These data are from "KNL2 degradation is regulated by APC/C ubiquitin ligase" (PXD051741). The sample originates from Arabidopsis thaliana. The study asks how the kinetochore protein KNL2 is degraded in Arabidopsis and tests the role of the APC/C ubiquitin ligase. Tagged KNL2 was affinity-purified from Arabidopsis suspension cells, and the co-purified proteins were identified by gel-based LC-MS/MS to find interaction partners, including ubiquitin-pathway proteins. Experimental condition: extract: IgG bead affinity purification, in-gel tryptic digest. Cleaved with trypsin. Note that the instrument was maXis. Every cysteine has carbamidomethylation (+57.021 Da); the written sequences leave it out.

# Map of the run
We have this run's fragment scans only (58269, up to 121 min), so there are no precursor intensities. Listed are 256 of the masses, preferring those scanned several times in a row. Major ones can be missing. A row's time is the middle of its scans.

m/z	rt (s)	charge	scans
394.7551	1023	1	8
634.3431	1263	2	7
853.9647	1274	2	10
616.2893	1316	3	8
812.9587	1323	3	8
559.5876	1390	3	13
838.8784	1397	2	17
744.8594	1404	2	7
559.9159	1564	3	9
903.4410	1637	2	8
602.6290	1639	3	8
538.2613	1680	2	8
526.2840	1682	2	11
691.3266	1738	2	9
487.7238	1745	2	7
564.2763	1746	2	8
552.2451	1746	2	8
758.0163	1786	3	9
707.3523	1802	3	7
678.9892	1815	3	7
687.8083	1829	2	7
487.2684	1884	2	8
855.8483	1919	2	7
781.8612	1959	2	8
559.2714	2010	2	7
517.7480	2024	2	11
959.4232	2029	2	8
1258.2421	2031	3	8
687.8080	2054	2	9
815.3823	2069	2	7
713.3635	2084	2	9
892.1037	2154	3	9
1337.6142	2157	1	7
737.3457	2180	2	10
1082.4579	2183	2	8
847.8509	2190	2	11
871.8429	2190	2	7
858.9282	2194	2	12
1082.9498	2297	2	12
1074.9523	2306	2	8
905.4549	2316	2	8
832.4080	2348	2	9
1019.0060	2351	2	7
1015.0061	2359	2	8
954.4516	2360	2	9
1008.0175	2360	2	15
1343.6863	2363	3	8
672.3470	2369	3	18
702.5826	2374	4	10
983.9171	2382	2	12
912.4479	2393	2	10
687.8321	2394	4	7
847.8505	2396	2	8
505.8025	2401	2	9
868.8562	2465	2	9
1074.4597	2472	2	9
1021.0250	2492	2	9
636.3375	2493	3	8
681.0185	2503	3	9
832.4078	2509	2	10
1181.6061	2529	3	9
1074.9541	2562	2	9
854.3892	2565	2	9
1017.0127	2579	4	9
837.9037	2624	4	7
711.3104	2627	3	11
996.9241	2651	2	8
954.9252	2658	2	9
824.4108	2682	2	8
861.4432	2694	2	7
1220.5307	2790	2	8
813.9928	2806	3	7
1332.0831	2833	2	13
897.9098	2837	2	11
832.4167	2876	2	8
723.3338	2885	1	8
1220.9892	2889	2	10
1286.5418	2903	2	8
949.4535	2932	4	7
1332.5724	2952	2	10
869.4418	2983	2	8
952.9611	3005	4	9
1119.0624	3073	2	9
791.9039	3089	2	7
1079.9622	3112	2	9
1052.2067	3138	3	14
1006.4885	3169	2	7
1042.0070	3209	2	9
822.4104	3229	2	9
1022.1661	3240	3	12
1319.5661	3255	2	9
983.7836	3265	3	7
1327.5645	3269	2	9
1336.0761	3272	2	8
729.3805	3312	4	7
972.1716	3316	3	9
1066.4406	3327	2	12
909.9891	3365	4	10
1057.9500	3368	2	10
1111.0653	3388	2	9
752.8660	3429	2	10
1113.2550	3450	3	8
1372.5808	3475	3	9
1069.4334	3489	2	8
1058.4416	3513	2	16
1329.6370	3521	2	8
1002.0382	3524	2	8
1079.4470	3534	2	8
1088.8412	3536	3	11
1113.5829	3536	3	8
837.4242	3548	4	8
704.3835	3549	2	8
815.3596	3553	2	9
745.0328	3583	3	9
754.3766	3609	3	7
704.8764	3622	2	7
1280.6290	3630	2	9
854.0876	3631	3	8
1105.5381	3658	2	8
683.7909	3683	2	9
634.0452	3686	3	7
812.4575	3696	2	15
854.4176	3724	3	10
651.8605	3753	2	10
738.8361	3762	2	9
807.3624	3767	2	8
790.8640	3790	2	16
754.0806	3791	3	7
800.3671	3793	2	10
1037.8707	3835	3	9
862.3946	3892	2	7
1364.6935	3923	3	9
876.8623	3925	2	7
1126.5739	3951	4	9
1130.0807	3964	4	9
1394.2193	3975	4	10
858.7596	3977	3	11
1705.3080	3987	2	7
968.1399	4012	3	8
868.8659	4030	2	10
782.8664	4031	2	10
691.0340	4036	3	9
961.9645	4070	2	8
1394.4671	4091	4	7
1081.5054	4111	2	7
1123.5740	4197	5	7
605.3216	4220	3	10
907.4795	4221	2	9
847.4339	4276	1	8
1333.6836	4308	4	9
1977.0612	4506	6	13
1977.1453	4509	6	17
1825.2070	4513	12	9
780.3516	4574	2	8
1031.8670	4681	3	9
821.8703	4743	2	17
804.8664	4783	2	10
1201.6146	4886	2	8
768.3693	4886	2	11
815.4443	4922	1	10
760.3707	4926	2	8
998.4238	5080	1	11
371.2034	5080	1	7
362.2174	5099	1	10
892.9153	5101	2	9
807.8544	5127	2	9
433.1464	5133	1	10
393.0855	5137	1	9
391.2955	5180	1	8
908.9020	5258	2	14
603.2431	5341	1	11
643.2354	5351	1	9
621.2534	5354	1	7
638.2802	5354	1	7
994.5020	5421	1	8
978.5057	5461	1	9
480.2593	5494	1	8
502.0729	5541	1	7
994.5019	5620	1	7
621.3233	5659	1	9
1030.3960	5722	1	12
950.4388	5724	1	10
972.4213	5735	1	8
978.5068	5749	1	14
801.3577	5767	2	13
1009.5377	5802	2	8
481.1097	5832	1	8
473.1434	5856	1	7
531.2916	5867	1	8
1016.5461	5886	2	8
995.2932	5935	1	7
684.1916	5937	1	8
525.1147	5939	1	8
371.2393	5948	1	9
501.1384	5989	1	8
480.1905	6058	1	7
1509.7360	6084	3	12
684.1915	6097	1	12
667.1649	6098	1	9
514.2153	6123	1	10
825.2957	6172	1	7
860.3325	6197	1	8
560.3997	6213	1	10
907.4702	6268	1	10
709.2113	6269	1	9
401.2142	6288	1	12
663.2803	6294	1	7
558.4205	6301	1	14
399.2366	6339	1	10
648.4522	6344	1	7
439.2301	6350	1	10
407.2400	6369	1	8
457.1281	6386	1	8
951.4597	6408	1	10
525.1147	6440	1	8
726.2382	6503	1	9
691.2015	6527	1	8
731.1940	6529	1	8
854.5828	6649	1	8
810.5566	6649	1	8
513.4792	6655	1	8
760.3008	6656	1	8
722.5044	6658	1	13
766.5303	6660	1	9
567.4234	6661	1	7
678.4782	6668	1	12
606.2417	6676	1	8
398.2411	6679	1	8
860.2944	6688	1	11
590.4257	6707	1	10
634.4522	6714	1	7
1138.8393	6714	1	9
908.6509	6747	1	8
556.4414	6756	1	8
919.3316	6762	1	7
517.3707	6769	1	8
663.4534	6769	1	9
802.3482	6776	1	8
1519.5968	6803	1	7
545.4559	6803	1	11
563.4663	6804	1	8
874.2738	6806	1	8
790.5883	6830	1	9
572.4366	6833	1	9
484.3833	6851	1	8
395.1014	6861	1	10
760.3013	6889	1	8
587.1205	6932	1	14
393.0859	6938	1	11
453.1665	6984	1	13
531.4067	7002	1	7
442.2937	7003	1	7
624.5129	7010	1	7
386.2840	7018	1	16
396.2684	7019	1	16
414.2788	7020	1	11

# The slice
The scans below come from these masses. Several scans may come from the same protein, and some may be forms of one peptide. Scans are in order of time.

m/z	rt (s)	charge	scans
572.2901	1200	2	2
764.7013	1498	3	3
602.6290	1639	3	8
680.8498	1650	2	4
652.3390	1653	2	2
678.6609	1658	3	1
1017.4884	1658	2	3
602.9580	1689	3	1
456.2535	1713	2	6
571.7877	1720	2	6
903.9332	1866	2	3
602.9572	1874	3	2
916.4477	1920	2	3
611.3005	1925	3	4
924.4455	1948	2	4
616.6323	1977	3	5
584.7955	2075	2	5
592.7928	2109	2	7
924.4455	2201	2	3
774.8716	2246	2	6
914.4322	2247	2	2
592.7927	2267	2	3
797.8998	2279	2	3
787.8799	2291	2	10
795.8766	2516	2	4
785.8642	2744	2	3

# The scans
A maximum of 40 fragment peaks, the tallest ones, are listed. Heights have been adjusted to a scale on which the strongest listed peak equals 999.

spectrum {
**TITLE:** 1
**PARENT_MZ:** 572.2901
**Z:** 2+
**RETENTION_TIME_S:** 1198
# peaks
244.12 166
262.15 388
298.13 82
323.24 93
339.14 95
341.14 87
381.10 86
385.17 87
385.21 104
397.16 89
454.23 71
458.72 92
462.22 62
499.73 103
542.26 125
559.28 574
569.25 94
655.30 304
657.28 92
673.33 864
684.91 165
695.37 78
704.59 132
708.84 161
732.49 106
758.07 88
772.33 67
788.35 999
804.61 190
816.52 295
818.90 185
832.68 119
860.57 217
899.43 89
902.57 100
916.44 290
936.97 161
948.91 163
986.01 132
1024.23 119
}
Putative peptide: NLKDNPAESR (prob. 0.99)
From: Kinetochore-associated protein KNL-2 homolog (KNL2, F4KCE9)
Fragment assignments:
262.15: y2
385.17: int(PAES)
454.23: b4-NH3
458.72: y8^2+
462.22: y4
542.26: y5-NH3
559.28: y5
655.30: y6-H2O
673.33: y6
788.35: y7
899.43: y8-NH3
916.44: y8

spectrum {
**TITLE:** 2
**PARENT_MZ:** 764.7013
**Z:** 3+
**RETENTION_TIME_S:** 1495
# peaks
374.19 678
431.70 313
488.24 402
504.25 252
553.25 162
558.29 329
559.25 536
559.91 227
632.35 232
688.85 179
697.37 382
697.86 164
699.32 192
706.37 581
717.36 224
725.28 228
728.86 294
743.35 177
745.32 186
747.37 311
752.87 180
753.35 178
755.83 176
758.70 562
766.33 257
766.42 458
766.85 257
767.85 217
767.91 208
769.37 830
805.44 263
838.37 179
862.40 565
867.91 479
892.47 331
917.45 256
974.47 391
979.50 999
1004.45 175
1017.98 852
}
Putative peptide: EKSNVTETDIAEIN(+0.98)DKGGSGAR (prob. 0.99)
From: Kinetochore-associated protein KNL-2 homolog (KNL2, F4KCE9)
Fragment assignments:
374.19: y8^2+
431.70: y9^2+
488.24: y10^2+
504.25: y6
558.29: b5
632.35: y7
747.37: y8
752.87: y15^2+
758.70: p-H2O^3+
862.40: y9
867.91: y17^2+
917.45: y18^2+
974.47: y19^2+
1004.45: b9
1017.98: y20^2+

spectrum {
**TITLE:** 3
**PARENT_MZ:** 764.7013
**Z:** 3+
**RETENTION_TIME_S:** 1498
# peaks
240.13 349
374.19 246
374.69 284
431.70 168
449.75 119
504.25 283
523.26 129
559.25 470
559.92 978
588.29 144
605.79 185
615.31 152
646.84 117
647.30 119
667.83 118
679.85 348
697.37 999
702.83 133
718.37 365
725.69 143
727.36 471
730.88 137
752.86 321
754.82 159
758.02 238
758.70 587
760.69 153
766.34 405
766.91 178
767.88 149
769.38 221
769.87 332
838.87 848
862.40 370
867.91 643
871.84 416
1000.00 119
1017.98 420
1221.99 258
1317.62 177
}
The same precursor as scan 2 and at about the same time. Shared peaks include scan 2's y6, y8^2+, y9, y9^2+, y15^2+, y17^2+ and y20^2+.
Putative peptide: EKSNVTETDIAEIN(+0.98)DKGGSGAR (prob. 0.90)
From: Kinetochore-associated protein KNL-2 homolog (KNL2, F4KCE9)
Fragment assignments:
240.13: b2-H2O
374.19: y8^2+
431.70: y9^2+
504.25: y6
588.29: y12^2+
752.86: y15^2+
758.70: p-H2O^3+
862.40: y9
867.91: y17^2+
1017.98: y20^2+
1317.62: b12

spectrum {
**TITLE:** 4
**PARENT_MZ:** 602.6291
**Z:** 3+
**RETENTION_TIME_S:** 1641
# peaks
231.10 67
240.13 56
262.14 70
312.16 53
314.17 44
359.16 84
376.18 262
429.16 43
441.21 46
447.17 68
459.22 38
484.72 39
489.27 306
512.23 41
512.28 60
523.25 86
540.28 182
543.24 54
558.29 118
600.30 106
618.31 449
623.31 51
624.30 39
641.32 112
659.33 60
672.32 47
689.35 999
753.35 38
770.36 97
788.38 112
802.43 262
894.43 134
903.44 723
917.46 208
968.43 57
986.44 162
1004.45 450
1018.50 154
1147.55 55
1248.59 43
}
Relative to scan 2, the neutral mass is about 486.22 Da lighter. Recurring here: scan 2's b5 and b9. Moved by the same mass: that scan's y9 to 376.18 (y3 here).
Putative peptide: EKSNVTETDIAEINDK (prob. 0.99)
From: Kinetochore-associated protein KNL-2 homolog (KNL2, F4KCE9)
Fragment assignments:
231.10: int(TE)
240.13: b2-H2O
262.14: y2
314.17: int(IAE)
359.16: y3-NH3
376.18: y3
441.21: b4-H2O
447.17: int(TETD)
459.22: b4
489.27: y4
540.28: b5-H2O
558.29: b5
600.30: y5-H2O
618.31: y5
641.32: b6-H2O
659.33: b6
672.32: y6-NH3
689.35: y6
770.36: b7-H2O
788.38: b7
802.43: y7
903.44: p^2+
917.46: y8
986.44: b9-H2O
1004.45: b9
1018.50: y9
1147.55: y10
1248.59: y11

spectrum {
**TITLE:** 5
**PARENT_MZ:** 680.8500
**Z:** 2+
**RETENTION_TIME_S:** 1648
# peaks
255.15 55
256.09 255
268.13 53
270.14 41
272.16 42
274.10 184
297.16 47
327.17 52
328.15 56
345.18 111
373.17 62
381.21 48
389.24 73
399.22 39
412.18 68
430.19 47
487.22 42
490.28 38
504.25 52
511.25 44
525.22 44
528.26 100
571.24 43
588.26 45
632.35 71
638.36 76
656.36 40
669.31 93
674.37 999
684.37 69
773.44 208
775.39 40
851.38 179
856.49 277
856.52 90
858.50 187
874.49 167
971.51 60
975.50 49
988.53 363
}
Putative peptide: GTDVNTVPSTIEK (prob. 0.99)
From: Kinetochore-associated protein KNL-2 homolog (KNL2, F4KCE9)
Fragment assignments:
256.09: b3-H2O
274.10: b3
345.18: a4
373.17: b4
389.24: y3
399.22: int(PSTI)
430.19: int(TDVN)
487.22: b5
490.28: y4
528.26: int(PSTIE)
571.24: b6-NH3
588.26: b6
656.36: y6-H2O
669.31: b7-H2O
674.37: y6
773.44: y7
874.49: y8
971.51: y9-NH3
988.53: y9

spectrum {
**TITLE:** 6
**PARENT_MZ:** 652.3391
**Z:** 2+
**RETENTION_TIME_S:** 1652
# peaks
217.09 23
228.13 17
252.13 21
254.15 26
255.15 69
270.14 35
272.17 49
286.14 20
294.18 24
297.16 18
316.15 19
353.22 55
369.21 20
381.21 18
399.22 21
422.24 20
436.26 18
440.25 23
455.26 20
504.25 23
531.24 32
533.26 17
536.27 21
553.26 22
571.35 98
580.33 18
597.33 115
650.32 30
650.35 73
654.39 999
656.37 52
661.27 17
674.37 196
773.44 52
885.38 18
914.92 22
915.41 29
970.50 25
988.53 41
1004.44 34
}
Relative to scan 5, this peptide measures about 57.02 Da lighter. Recurring here: that scan's y6, y7 and y9. Moved by the same mass: that scan's b3 to 217.09 (b2 here), b4 to 316.15 (b3 here), b6 to 531.24 (b5 here).
Putative peptide: TDVNTVPSTIEK (prob. 0.75); or none of these (prob. 0.25)
From: Kinetochore-associated protein KNL-2 homolog (KNL2, F4KCE9), if the peptide is right
Fragment assignments:
217.09: b2
316.15: b3
531.24: b5
656.37: y6-H2O
674.37: y6
773.44: y7
970.50: y9-H2O
988.53: y9

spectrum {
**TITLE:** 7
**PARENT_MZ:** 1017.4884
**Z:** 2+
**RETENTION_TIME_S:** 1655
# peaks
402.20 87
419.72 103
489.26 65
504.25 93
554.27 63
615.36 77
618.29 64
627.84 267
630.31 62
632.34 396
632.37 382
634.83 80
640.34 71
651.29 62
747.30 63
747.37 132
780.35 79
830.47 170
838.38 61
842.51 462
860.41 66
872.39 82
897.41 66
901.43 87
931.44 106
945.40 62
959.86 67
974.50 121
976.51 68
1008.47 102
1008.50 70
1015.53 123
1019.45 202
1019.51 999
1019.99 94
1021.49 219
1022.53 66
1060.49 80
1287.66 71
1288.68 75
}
Against scan 2, this peptide measures about 258.12 Da lighter. Recurring here: scan 2's y6, y7 and y8.
Putative peptide: SNVTETDIAEINDKGGSGAR (prob. 0.90)
From: Kinetochore-associated protein KNL-2 homolog (KNL2, F4KCE9)
Fragment assignments:
402.20: b4
504.25: y6
632.34: y7
747.30: b7
747.37: y8
860.41: b8
931.44: b9
974.50: y10
1008.50: p-H2O^2+
1060.49: b10
1287.66: y13

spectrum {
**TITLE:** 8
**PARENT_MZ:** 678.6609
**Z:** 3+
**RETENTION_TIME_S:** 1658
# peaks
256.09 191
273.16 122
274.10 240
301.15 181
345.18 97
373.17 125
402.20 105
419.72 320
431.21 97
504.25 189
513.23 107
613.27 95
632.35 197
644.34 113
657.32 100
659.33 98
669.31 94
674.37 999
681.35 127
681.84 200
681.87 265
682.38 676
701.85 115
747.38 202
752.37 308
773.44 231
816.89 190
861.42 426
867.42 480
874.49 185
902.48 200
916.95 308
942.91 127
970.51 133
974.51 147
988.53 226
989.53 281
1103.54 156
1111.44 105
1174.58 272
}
The same neutral mass as scan 7, in a different charge state and at about the same time. Shared peaks include scan 7's b4, y6, y7, y8 and y10.
Putative peptide: SNVTETDIAEINDKGGSGAR (prob. 0.99)
From: Kinetochore-associated protein KNL-2 homolog (KNL2, F4KCE9)
Fragment assignments:
273.16: a3
301.15: b3
402.20: b4
431.21: y9^2+
504.25: y6
513.23: b5-H2O
632.35: y7
644.34: y13^2+
701.85: y14^2+
747.38: y8
752.37: y15^2+
816.89: y16^2+
861.42: y9
867.42: y17^2+
916.95: y18^2+
974.51: y10
1103.54: y11
1174.58: y12

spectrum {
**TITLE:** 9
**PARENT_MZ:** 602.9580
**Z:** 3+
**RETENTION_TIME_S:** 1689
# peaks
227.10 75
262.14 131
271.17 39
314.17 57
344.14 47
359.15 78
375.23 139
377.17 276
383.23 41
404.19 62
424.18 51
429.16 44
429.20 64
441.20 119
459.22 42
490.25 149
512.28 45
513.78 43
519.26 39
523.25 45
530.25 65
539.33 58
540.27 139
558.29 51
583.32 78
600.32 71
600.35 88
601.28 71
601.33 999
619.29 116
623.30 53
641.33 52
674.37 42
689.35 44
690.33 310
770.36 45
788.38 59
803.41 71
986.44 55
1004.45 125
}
Against scan 4, this peptide measures about 0.99 Da heavier. Shared peaks include scan 4's b4, b5, b7, b9 and y2. Shifted by that mass: scan 4's y3 to 377.17, y4 to 490.25, y5 to 619.29, y6 to 690.33, y7 to 803.41.
Putative peptide: EKSNVTETDIAEIN(+0.98)DK (prob. 0.99)
From: Kinetochore-associated protein KNL-2 homolog (KNL2, F4KCE9)
Fragment assignments:
262.14: y2
344.14: int(IN(+0.98)D)
359.15: y3-H2O
377.17: y3
429.20: int(DIAE)
459.22: b4
490.25: y4
558.29: b5
601.28: y5-H2O
619.29: y5
641.33: b6-H2O
690.33: y6
770.36: b7-H2O
788.38: b7
803.41: y7
986.44: b9-H2O
1004.45: b9

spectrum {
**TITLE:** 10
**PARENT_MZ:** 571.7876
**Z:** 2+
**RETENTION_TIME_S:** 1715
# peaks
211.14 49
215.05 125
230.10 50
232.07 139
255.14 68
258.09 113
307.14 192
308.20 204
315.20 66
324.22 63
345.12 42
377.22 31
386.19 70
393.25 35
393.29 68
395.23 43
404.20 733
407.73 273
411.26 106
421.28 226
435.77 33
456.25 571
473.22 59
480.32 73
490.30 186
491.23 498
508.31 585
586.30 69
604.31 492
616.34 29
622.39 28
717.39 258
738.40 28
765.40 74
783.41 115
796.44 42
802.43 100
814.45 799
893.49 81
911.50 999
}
Putative peptide: ACPPILSPCK (prob. 0.99)
From: Kinetochore-associated protein KNL-2 homolog (KNL2, F4KCE9)
Fragment assignments:
211.14: int(PI)
230.10: int(CP-CO)
232.07: b2
258.09: int(CP)
307.14: y2
308.20: int(PPI)
324.22: int(PIL)
345.12: int(SPC)
386.19: y3-H2O
404.20: y3
407.73: y7^2+
411.26: int(PILS)
421.28: int(PPIL)
456.25: y8^2+
473.22: y4-H2O
491.23: y4
508.31: int(PPILS)
586.30: y5-H2O
604.31: y5
717.39: y6
796.44: y7-H2O
814.45: y7
893.49: y8-H2O
911.50: y8

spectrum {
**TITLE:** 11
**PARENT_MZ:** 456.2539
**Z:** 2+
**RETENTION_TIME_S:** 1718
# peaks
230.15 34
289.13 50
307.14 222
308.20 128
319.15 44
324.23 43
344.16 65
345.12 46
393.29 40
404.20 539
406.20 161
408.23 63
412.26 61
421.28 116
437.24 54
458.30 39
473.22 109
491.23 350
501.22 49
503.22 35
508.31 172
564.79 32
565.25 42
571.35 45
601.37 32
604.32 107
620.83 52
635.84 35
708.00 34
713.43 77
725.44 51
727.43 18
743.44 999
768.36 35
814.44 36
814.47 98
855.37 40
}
Relative to scan 10, the neutral mass is about 231.07 Da lighter. Shared peaks include that scan's y2, y3, y4, y5 and y7.
Putative peptide: PPILSPCK (prob. 0.98)
From: Kinetochore-associated protein KNL-2 homolog (KNL2, F4KCE9)
Fragment assignments:
289.13: y2-H2O
307.14: y2
308.20: b3
345.12: int(SPC)
393.29: a4
404.20: y3
421.28: b4
473.22: y4-H2O
491.23: y4
508.31: b5
604.32: y5
814.44: y7

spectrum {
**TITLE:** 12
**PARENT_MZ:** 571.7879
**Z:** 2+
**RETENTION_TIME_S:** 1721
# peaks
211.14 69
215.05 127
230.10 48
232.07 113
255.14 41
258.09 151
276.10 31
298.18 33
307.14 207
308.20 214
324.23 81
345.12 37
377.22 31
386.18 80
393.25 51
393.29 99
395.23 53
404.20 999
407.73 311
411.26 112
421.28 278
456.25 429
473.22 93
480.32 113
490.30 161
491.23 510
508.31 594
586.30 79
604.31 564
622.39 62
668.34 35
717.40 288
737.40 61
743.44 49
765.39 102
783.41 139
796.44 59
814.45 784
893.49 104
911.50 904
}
Same precursor as scan 10 and at about the same time. Recurring here: that scan's y3, y4, y5, y6, y7, y7^2+, y8 and y8^2+.
Putative peptide: ACPPILSPCK (prob. 0.99)
From: Kinetochore-associated protein KNL-2 homolog (KNL2, F4KCE9)
Fragment assignments:
211.14: int(PI)
230.10: int(CP-CO)
232.07: b2
258.09: int(CP)
298.18: int(LSP)
307.14: y2
308.20: int(PPI)
324.23: int(PIL)
345.12: int(SPC)
386.18: y3-H2O
404.20: y3
407.73: y7^2+
411.26: int(PILS)
421.28: int(PPIL)
456.25: y8^2+
473.22: y4-H2O
491.23: y4
508.31: int(PPILS)
586.30: y5-H2O
604.31: y5
668.34: int(PILSPC)
717.40: y6
796.44: y7-H2O
814.45: y7
893.49: y8-H2O
911.50: y8

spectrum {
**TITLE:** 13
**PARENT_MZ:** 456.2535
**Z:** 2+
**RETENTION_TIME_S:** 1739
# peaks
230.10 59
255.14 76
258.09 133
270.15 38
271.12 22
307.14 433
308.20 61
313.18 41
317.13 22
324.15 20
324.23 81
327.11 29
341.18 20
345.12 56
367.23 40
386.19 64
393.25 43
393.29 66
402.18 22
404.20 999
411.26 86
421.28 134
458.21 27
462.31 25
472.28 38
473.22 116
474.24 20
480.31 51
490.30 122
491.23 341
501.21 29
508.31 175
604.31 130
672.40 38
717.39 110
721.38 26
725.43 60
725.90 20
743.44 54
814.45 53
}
The same precursor as scan 11 and at about the same time. Shared peaks include that scan's b3, b4, b5, y2, y3, y4, y5 and y7.
Putative peptide: PPILSPCK (prob. 0.99)
From: Kinetochore-associated protein KNL-2 homolog (KNL2, F4KCE9)
Fragment assignments:
230.10: int(PC-CO)
258.09: int(PC)
307.14: y2
308.20: b3
324.23: int(PIL)
327.11: int(SPC-H2O)
345.12: int(SPC)
386.19: y3-H2O
393.29: a4
404.20: y3
411.26: int(PILS)
421.28: b4
458.21: int(LSPC)
473.22: y4-H2O
480.31: a5
490.30: b5-H2O
491.23: y4
508.31: b5
604.31: y5
717.39: y6
814.45: y7

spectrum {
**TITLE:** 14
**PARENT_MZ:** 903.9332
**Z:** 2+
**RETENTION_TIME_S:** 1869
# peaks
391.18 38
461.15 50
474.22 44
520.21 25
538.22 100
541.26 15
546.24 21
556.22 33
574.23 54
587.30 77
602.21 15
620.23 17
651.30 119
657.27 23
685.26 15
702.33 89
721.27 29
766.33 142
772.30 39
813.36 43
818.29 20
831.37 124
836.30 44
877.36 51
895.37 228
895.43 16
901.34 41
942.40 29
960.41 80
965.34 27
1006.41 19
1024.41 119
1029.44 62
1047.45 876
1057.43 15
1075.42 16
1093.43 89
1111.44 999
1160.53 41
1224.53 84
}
Putative peptide: no peptide assigned

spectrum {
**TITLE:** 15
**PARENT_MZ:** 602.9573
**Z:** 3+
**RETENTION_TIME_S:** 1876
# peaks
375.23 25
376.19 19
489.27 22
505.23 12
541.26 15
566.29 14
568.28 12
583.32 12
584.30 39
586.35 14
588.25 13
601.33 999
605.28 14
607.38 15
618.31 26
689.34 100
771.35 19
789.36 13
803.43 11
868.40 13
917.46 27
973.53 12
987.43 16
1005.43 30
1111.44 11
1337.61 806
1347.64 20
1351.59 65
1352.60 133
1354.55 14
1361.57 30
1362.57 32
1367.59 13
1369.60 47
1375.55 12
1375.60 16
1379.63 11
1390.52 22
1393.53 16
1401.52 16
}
Against scan 4, this peptide measures about 0.98 Da heavier. Recurring here: that scan's y3, y4, y5, y6 and y8. Moved by the same mass: scan 4's b7 to 789.36, b9 to 1005.43.
Putative peptide: EKSN(+0.98)VTETDIAEINDK (prob. 0.85); or none of these (prob. 0.15)
From: Kinetochore-associated protein KNL-2 homolog (KNL2, F4KCE9)
Fragment assignments:
376.19: y3
489.27: y4
541.26: b5-H2O
618.31: y5
689.34: y6
771.35: b7-H2O
789.36: b7
917.46: y8
987.43: b9-H2O
1005.43: b9
1347.64: y12

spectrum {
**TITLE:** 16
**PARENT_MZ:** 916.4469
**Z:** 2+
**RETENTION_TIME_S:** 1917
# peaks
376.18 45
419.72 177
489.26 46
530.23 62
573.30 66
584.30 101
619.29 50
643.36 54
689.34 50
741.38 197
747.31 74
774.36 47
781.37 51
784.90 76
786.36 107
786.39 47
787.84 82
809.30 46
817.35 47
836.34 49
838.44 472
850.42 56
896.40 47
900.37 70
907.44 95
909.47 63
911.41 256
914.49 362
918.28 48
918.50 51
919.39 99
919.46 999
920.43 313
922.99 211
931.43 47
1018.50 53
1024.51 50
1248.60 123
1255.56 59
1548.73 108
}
Putative peptide: (+26.02)-EKSNVTETDIAEINDK (prob. 0.35); or none of these (prob. 0.65)
From: Kinetochore-associated protein KNL-2 homolog (KNL2, F4KCE9), if the peptide is right
Fragment assignments:
376.18: y3
489.26: y4
584.30: b5
689.34: y6
907.44: p-H2O^2+
1018.50: y9
1248.60: y11
1548.73: y14

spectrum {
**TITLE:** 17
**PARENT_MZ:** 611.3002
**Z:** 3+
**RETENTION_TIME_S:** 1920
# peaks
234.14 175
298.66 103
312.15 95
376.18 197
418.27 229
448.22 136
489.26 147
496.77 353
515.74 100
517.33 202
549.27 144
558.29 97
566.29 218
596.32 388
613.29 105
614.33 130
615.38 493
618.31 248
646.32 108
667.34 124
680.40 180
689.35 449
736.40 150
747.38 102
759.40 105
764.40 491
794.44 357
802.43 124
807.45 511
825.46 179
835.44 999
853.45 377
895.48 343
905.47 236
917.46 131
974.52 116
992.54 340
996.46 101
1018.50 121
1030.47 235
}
Putative peptide: unassigned

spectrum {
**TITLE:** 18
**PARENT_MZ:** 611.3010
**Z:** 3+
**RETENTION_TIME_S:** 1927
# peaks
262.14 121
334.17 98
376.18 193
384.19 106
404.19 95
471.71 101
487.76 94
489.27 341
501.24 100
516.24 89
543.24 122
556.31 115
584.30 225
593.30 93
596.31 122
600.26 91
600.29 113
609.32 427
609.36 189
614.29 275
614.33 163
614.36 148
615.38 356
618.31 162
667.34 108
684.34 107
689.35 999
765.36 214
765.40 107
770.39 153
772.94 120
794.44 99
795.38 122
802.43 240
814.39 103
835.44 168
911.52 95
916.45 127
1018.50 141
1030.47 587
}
Relative to scan 4, the neutral mass is about 26.02 Da heavier. Shared peaks include that scan's y2, y3, y4, y5, y6, y7 and y9. Shifted by that mass: that scan's b5 to 584.30, b7 to 814.39, b9 to 1030.47.
Putative peptide: (+26.02)-EKSNVTETDIAEINDK (prob. 0.75); or none of these (prob. 0.25)
From: Kinetochore-associated protein KNL-2 homolog (KNL2, F4KCE9), if the peptide is right
Fragment assignments:
262.14: y2
334.17: b6-H2O^2+
376.18: y3
489.27: y4
501.24: y9-NH3^2+
556.31: a5
584.30: b5
600.29: y5-H2O
618.31: y5
667.34: b6-H2O
689.35: y6
802.43: y7
814.39: b7
916.45: p^2+
1018.50: y9
1030.47: b9

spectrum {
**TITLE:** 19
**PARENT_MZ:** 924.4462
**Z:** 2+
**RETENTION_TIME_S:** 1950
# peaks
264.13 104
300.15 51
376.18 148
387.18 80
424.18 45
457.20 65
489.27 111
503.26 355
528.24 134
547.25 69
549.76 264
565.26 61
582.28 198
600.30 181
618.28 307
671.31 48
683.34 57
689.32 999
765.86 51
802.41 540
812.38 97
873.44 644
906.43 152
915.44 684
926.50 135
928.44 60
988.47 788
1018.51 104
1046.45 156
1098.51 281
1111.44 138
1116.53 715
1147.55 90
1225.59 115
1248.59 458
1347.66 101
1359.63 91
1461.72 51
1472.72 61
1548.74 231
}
Against scan 4, the neutral mass is about 42.01 Da heavier. The peaks in common include scan 4's y3, y4, y9, y10 and y11. Moved by the same mass: scan 4's b5 to 600.30, b9 to 1046.45.
Putative peptide: (+42.01)-EKSNVTETDIAEINDK (prob. 0.80); or none of these (prob. 0.20)
From: Kinetochore-associated protein KNL-2 homolog (KNL2, F4KCE9), if the peptide is right
Fragment assignments:
300.15: b2
376.18: y3
387.18: b3
489.27: y4
565.26: y10-H2O^2+
582.28: b5-H2O
600.30: b5
671.31: b12-H2O^2+
683.34: b6-H2O
765.86: y14-H2O^2+
812.38: b7-H2O
915.44: p-H2O^2+
1018.51: y9
1046.45: b9
1147.55: y10
1248.59: y11
1347.66: y12
1359.63: b12
1461.72: y13
1472.72: b13
1548.74: y14

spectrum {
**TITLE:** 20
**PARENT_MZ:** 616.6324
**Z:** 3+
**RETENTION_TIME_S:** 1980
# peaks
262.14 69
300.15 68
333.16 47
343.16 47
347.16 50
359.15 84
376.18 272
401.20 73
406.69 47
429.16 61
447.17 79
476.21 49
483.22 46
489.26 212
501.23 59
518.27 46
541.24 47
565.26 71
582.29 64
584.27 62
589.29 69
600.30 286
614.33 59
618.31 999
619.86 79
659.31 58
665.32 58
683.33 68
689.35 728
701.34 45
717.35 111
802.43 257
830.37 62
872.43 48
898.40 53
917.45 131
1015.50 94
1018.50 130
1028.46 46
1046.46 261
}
Against scan 4, the neutral mass is about 42.01 Da heavier. Shared peaks include that scan's y2, y3, y4, y5, y6, y7, y8 and y9. Moved by the same mass: that scan's b4 to 501.23, b5 to 600.30, b6 to 701.34, b9 to 1046.46.
Putative peptide: (+42.01)-EKSNVTETDIAEINDK (prob. 0.85); or none of these (prob. 0.15)
From: Kinetochore-associated protein KNL-2 homolog (KNL2, F4KCE9)
Fragment assignments:
262.14: y2
300.15: b2
343.16: int(IND)
359.15: y3-NH3
376.18: y3
401.20: int(TDIA)
406.69: b7-H2O^2+
447.17: int(TETD)
483.22: b4-H2O
489.26: y4
501.23: b4
582.29: b5-H2O
600.30: b5
618.31: y5
683.33: b6-H2O
689.35: y6
701.34: b6
802.43: y7
917.45: y8
1018.50: y9
1028.46: b9-H2O
1046.46: b9

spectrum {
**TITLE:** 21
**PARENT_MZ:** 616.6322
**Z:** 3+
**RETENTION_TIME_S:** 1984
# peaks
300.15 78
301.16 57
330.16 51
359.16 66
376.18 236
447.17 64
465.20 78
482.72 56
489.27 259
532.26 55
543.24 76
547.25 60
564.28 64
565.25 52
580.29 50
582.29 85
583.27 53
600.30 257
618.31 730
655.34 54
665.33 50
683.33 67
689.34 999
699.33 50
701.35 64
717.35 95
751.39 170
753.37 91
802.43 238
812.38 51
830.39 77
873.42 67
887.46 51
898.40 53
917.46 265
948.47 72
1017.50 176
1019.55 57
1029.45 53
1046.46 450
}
The same precursor as scan 20 and at about the same time. Recurring here: scan 20's b6, b9, y3, y4, y5, y6, y7 and y8.
Putative peptide: (+42.01)-EKSNVTETDIAEINDK (prob. 0.80); or none of these (prob. 0.20)
From: Kinetochore-associated protein KNL-2 homolog (KNL2, F4KCE9), if the peptide is right
Fragment assignments:
300.15: b2
330.16: int(VTE)
359.16: y3-NH3
376.18: y3
447.17: int(TETD)
489.27: y4
582.29: b5-H2O
583.27: b5-NH3
600.30: b5
618.31: y5
665.33: y12-H2O^2+
683.33: b6-H2O
689.34: y6
701.35: b6
802.43: y7
812.38: b7-H2O
830.39: b7
917.46: y8
1046.46: b9

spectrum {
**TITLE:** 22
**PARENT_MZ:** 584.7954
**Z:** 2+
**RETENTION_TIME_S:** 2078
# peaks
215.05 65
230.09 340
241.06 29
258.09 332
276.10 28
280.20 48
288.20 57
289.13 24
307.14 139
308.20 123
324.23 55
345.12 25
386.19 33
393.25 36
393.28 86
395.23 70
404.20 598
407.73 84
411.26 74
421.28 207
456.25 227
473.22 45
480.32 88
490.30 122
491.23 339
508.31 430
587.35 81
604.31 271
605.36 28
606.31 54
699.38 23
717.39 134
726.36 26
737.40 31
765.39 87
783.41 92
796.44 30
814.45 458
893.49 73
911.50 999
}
Against scan 12, the neutral mass is about 26.01 Da heavier. Recurring here: that scan's y3, y4, y5, y6, y7, y7^2+, y8 and y8^2+. Moved by the same mass: scan 12's b2 to 258.09.
Putative peptide: (+26.02)-ACPPILSPCK (prob. 0.90)
From: Kinetochore-associated protein KNL-2 homolog (KNL2, F4KCE9)
Fragment assignments:
230.09: a2
258.09: b2
289.13: y2-H2O
307.14: y2
308.20: int(PPI)
324.23: int(PIL)
345.12: int(SPC)
386.19: y3-H2O
404.20: y3
407.73: y7^2+
411.26: int(PILS)
421.28: int(PPIL)
456.25: y8^2+
473.22: y4-H2O
491.23: y4
508.31: int(PPILS)
604.31: y5
605.36: int(PPILSP)
699.38: y6-H2O
717.39: y6
737.40: a7
765.39: b7
796.44: y7-H2O
814.45: y7
893.49: y8-H2O
911.50: y8

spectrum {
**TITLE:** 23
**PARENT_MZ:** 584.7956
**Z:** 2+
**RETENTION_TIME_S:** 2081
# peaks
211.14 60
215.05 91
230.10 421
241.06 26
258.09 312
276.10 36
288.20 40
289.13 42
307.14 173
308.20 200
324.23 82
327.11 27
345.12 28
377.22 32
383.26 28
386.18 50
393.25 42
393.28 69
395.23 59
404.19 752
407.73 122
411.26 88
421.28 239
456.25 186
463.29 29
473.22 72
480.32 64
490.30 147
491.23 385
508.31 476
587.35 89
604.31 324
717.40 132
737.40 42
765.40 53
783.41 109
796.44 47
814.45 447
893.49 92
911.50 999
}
Same precursor as scan 22 and at about the same time. Recurring here: scan 22's y3, y4, y5, y6, y7, y7^2+, y8 and y8^2+.
Putative peptide: (+26.02)-ACPPILSPCK (prob. 0.90)
From: Kinetochore-associated protein KNL-2 homolog (KNL2, F4KCE9)
Fragment assignments:
211.14: int(PI)
230.10: a2
258.09: b2
289.13: y2-H2O
307.14: y2
308.20: int(PPI)
324.23: int(PIL)
345.12: int(SPC)
386.18: y3-H2O
404.19: y3
407.73: y7^2+
411.26: int(PILS)
421.28: int(PPIL)
456.25: y8^2+
473.22: y4-H2O
491.23: y4
508.31: int(PPILS)
604.31: y5
717.40: y6
737.40: a7
765.40: b7
796.44: y7-H2O
814.45: y7
893.49: y8-H2O
911.50: y8

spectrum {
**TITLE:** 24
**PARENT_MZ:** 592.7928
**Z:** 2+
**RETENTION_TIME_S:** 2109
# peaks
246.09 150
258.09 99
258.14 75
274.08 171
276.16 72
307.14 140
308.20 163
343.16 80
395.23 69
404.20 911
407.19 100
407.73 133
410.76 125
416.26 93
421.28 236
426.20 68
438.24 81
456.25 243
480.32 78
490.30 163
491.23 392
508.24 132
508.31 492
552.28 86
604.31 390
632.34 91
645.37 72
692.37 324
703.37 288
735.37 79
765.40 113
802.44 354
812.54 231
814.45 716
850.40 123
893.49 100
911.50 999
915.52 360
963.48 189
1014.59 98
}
Compared with scan 12, the neutral mass is about 42.01 Da heavier. Shared peaks include scan 12's y2, y3, y4, y5, y7, y7^2+, y8 and y8^2+. Moved by the same mass: that scan's b2 to 274.08.
Putative peptide: (+42.01)-ACPPILSPCK (prob. 0.90)
From: Kinetochore-associated protein KNL-2 homolog (KNL2, F4KCE9)
Fragment assignments:
246.09: a2
258.09: int(CP)
274.08: b2
307.14: y2
308.20: int(PPI)
404.20: y3
407.73: y7^2+
421.28: int(PPIL)
456.25: y8^2+
491.23: y4
508.31: int(PPILS)
604.31: y5
814.45: y7
893.49: y8-H2O
911.50: y8

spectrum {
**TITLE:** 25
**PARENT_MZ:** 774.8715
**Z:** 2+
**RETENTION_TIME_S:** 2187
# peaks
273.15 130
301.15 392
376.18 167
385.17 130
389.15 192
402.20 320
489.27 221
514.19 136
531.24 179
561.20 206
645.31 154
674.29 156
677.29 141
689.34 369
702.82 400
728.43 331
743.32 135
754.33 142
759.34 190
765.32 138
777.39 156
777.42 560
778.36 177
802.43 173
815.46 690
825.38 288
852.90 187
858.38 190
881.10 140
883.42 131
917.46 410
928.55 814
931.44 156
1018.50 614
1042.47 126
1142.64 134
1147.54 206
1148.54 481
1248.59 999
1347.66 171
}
Compared with scan 4, this peptide measures about 257.14 Da lighter. Recurring here: that scan's y3, y4, y6, y7, y8, y9, y10 and y11. Shifted by that mass: that scan's b5 to 301.15 (b3 here), b6 to 402.20 (b4 here), b7 to 531.24 (b5 here).
Putative peptide: SNVTETDIAEINDK (prob. 0.99)
From: Kinetochore-associated protein KNL-2 homolog (KNL2, F4KCE9)
Fragment assignments:
273.15: a3
301.15: b3
376.18: y3
385.17: b4-NH3
402.20: b4
489.27: y4
531.24: b5
689.34: y6
802.43: y7
917.46: y8
931.44: b9
1018.50: y9
1042.47: b10-H2O
1147.54: y10
1248.59: y11
1347.66: y12

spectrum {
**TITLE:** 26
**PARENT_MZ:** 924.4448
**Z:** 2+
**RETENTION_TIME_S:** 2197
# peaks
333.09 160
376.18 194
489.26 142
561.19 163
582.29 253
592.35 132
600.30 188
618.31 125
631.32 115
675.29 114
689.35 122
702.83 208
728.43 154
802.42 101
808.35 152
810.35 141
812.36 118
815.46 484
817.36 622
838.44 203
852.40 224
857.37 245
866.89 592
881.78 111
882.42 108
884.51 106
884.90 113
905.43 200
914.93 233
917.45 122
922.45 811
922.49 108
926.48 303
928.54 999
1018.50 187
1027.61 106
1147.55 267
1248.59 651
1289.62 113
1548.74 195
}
Same neutral mass as scan 20, in a different charge state, but 4 min later. Shared peaks include that scan's b5, y3, y4, y5, y6, y7, y8 and y9.
Putative peptide: (+42.01)-EKSNVTETDIAEINDK (prob. 0.60); or EK(+42.01)SNVTETDIAEINDK (prob. 0.20); or none of these (prob. 0.20)
Positional isomers that this scan does not fully resolve.
From: Kinetochore-associated protein KNL-2 homolog (KNL2, F4KCE9), if the peptide is right
Fragment assignments under the best match:
376.18: y3
489.26: y4
582.29: b5-H2O
600.30: b5
618.31: y5
689.35: y6
802.42: y7
917.45: y8
1018.50: y9
1147.55: y10
1248.59: y11
1548.74: y14

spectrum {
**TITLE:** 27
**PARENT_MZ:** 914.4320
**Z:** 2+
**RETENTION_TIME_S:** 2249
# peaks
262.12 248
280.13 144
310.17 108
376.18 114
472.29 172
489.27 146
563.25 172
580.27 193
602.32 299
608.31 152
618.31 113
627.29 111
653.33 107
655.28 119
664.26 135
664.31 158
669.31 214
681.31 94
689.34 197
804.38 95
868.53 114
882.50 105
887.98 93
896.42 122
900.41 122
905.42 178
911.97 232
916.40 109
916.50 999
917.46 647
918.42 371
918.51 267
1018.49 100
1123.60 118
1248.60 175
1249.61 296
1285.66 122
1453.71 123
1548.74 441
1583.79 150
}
Against scan 4, the neutral mass is about 21.98 Da heavier. The peaks in common include scan 4's y3, y4, y5, y6, y8, y9 and y11. Moved by the same mass: scan 4's b5 to 580.27, b6 to 681.31.
Putative peptide: EKSNVTETDIAEINDK, carrying a sodium ion in place of a proton (+21.982 Da) at an undetermined site (prob. 0.90)
From: Kinetochore-associated protein KNL-2 homolog (KNL2, F4KCE9)
Fragment assignments:
262.12: b2-H2O
280.13: b2
376.18: y3
489.27: y4
563.25: b5-NH3
580.27: b5
618.31: y5
653.33: a6
681.31: b6
689.34: y6
905.42: p-H2O^2+
917.46: y8
1018.49: y9
1248.60: y11
1548.74: y14

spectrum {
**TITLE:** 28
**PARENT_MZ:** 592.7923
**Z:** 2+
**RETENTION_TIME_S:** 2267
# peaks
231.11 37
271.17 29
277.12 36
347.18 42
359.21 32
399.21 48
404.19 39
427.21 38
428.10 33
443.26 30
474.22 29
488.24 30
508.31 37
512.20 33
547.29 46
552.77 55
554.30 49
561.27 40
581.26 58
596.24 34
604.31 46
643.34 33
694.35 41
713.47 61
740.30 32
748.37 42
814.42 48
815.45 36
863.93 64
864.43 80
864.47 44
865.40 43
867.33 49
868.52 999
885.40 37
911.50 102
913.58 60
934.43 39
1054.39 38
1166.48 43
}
Putative peptide: (+42.01)-ACPPILSPCK (prob. 0.40); or none of these (prob. 0.60)
From: Kinetochore-associated protein KNL-2 homolog (KNL2, F4KCE9), if the peptide is right
Fragment assignments:
359.21: y6^2+
399.21: y7-NH3^2+
404.19: y3
581.26: b5
604.31: y5
694.35: b6
911.50: y8

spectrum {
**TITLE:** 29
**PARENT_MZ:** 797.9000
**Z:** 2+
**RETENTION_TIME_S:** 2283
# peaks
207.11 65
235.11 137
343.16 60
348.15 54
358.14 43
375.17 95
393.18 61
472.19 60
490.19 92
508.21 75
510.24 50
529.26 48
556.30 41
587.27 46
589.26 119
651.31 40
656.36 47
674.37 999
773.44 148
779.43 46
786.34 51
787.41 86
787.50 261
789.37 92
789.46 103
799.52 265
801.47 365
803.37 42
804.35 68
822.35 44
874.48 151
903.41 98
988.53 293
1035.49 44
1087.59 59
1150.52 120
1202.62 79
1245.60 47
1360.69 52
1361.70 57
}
Relative to scan 5, this peptide measures about 234.10 Da heavier. Recurring here: scan 5's y6, y7, y8 and y9. Moved by the same mass: that scan's b3 to 508.21 (b5 here), b6 to 822.35 (b8 here).
Putative peptide: SFGTDVNTVPSTIEK (prob. 0.99)
From: Kinetochore-associated protein KNL-2 homolog (KNL2, F4KCE9)
Fragment assignments:
207.11: a2
235.11: b2
375.17: b4-H2O
393.18: b4
490.19: b5-H2O
508.21: b5
589.26: b6-H2O
656.36: y6-H2O
674.37: y6
773.44: y7
804.35: b8-H2O
822.35: b8
874.48: y8
903.41: b9-H2O
988.53: y9
1087.59: y10
1202.62: y11
1360.69: y13
1361.70: y13 isotope

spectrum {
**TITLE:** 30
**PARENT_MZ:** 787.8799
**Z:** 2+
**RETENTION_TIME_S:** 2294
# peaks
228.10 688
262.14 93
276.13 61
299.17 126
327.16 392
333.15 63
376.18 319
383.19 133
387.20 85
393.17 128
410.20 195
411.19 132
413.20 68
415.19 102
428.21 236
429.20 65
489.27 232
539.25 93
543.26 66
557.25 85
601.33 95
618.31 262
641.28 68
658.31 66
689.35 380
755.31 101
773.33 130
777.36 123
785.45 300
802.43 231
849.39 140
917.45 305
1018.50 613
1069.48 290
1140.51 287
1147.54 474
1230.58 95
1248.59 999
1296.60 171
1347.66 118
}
Against scan 25, this peptide measures about 26.02 Da heavier. Recurring here: scan 25's y4, y6, y7, y8, y9, y10, y11 and y12. Moved by the same mass: scan 25's b3 to 327.16, b4 to 428.21, b5 to 557.25.
Putative peptide: (+26.02)-SNVTETDIAEINDK (prob. 0.85); or none of these (prob. 0.15)
From: Kinetochore-associated protein KNL-2 homolog (KNL2, F4KCE9)
Fragment assignments:
228.10: b2
262.14: y2
299.17: a3
327.16: b3
376.18: y3
410.20: b4-H2O
411.19: b4-NH3
428.21: b4
429.20: int(DIAE)
489.27: y4
539.25: b5-H2O
557.25: b5
618.31: y5
641.28: b6-NH3
658.31: b6
689.35: y6
773.33: b7
802.43: y7
917.45: y8
1018.50: y9
1147.54: y10
1230.58: y11-H2O
1248.59: y11
1296.60: b12-NH3
1347.66: y12

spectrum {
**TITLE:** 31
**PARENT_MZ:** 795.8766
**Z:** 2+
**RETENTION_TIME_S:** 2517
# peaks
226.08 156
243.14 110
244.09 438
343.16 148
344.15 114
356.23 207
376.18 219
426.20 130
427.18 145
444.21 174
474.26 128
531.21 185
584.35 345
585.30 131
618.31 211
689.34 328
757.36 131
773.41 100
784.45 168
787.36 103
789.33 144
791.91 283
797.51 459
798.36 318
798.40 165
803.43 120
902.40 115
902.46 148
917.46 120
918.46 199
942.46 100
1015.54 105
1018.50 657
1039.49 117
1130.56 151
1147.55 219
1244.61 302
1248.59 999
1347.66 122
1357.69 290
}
Against scan 25, this peptide measures about 42.01 Da heavier. Shared peaks include that scan's y3, y6, y8, y9, y10, y11 and y12. Shifted by that mass: that scan's b3 to 343.16, b4 to 444.21.
Putative peptide: (+42.01)-SNVTETDIAEINDK (prob. 0.85); or none of these (prob. 0.15)
From: Kinetochore-associated protein KNL-2 homolog (KNL2, F4KCE9)
Fragment assignments:
226.08: b2-H2O
244.09: b2
343.16: b3
376.18: y3
426.20: b4-H2O
427.18: b4-NH3
444.21: b4
618.31: y5
689.34: y6
787.36: p-NH3^2+
789.33: b7
902.40: b8
917.46: y8
1018.50: y9
1147.55: y10
1248.59: y11
1347.66: y12

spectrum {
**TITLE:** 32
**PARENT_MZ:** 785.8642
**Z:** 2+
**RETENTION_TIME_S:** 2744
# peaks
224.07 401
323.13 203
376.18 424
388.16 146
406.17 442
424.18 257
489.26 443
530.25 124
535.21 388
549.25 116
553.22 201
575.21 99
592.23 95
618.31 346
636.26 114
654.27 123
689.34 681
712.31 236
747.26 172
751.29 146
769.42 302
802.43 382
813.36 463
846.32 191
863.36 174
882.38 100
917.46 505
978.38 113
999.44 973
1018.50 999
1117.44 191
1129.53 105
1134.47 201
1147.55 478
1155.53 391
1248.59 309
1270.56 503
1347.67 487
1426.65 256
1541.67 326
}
Putative peptide: no reliable match

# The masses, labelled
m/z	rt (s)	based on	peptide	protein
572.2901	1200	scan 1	NLKDNPAESR	KNL2
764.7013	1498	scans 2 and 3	EKSNVTETDIAEIN(+0.98)DKGGSGAR	KNL2
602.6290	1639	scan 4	EKSNVTETDIAEINDK	KNL2
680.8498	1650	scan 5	GTDVNTVPSTIEK	KNL2
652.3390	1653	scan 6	TDVNTVPSTIEK (uncertain)	KNL2, if the peptide is right
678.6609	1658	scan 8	SNVTETDIAEINDKGGSGAR	KNL2
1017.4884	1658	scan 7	SNVTETDIAEINDKGGSGAR	KNL2
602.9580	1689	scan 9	EKSNVTETDIAEIN(+0.98)DK	KNL2
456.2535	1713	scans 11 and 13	PPILSPCK	KNL2
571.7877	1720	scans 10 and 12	ACPPILSPCK	KNL2
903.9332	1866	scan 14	unknown	-
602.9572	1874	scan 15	EKSN(+0.98)VTETDIAEINDK	KNL2
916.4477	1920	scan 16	(+26.02)-EKSNVTETDIAEINDK (only a guess)	KNL2, if the peptide is right
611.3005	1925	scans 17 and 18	(+26.02)-EKSNVTETDIAEINDK (uncertain)	KNL2, if the peptide is right
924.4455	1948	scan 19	(+42.01)-EKSNVTETDIAEINDK (uncertain)	KNL2, if the peptide is right
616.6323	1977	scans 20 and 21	(+42.01)-EKSNVTETDIAEINDK	KNL2
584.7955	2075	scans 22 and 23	(+26.02)-ACPPILSPCK	KNL2
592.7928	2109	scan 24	(+42.01)-ACPPILSPCK	KNL2
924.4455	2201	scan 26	(+42.01)-EKSNVTETDIAEINDK (uncertain)	KNL2, if the peptide is right
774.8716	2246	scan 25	SNVTETDIAEINDK	KNL2
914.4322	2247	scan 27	EKSNVTETDIAEINDK plus a sodium ion in place of a proton (+21.982 Da), site not determined	KNL2
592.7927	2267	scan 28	(+42.01)-ACPPILSPCK (only a guess)	KNL2, if the peptide is right
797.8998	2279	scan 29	SFGTDVNTVPSTIEK	KNL2
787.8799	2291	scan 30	(+26.02)-SNVTETDIAEINDK	KNL2
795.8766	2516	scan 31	(+42.01)-SNVTETDIAEINDK	KNL2
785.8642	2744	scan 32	unknown	-

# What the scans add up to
- Scans 1, 2, 3, 4, 5, 7, 8, 9, 10, 11, 12, 13, 15, 20, 22, 23, 24, 25, 27, 29, 30 and 31: 9 peptides of Kinetochore-associated protein KNL-2 homolog (KNL2, F4KCE9). These scans cover residues 121-145 and 150-181 of its 598 residues. Scans 6, 16, 18, 19, 21, 26 and 28 may belong here too.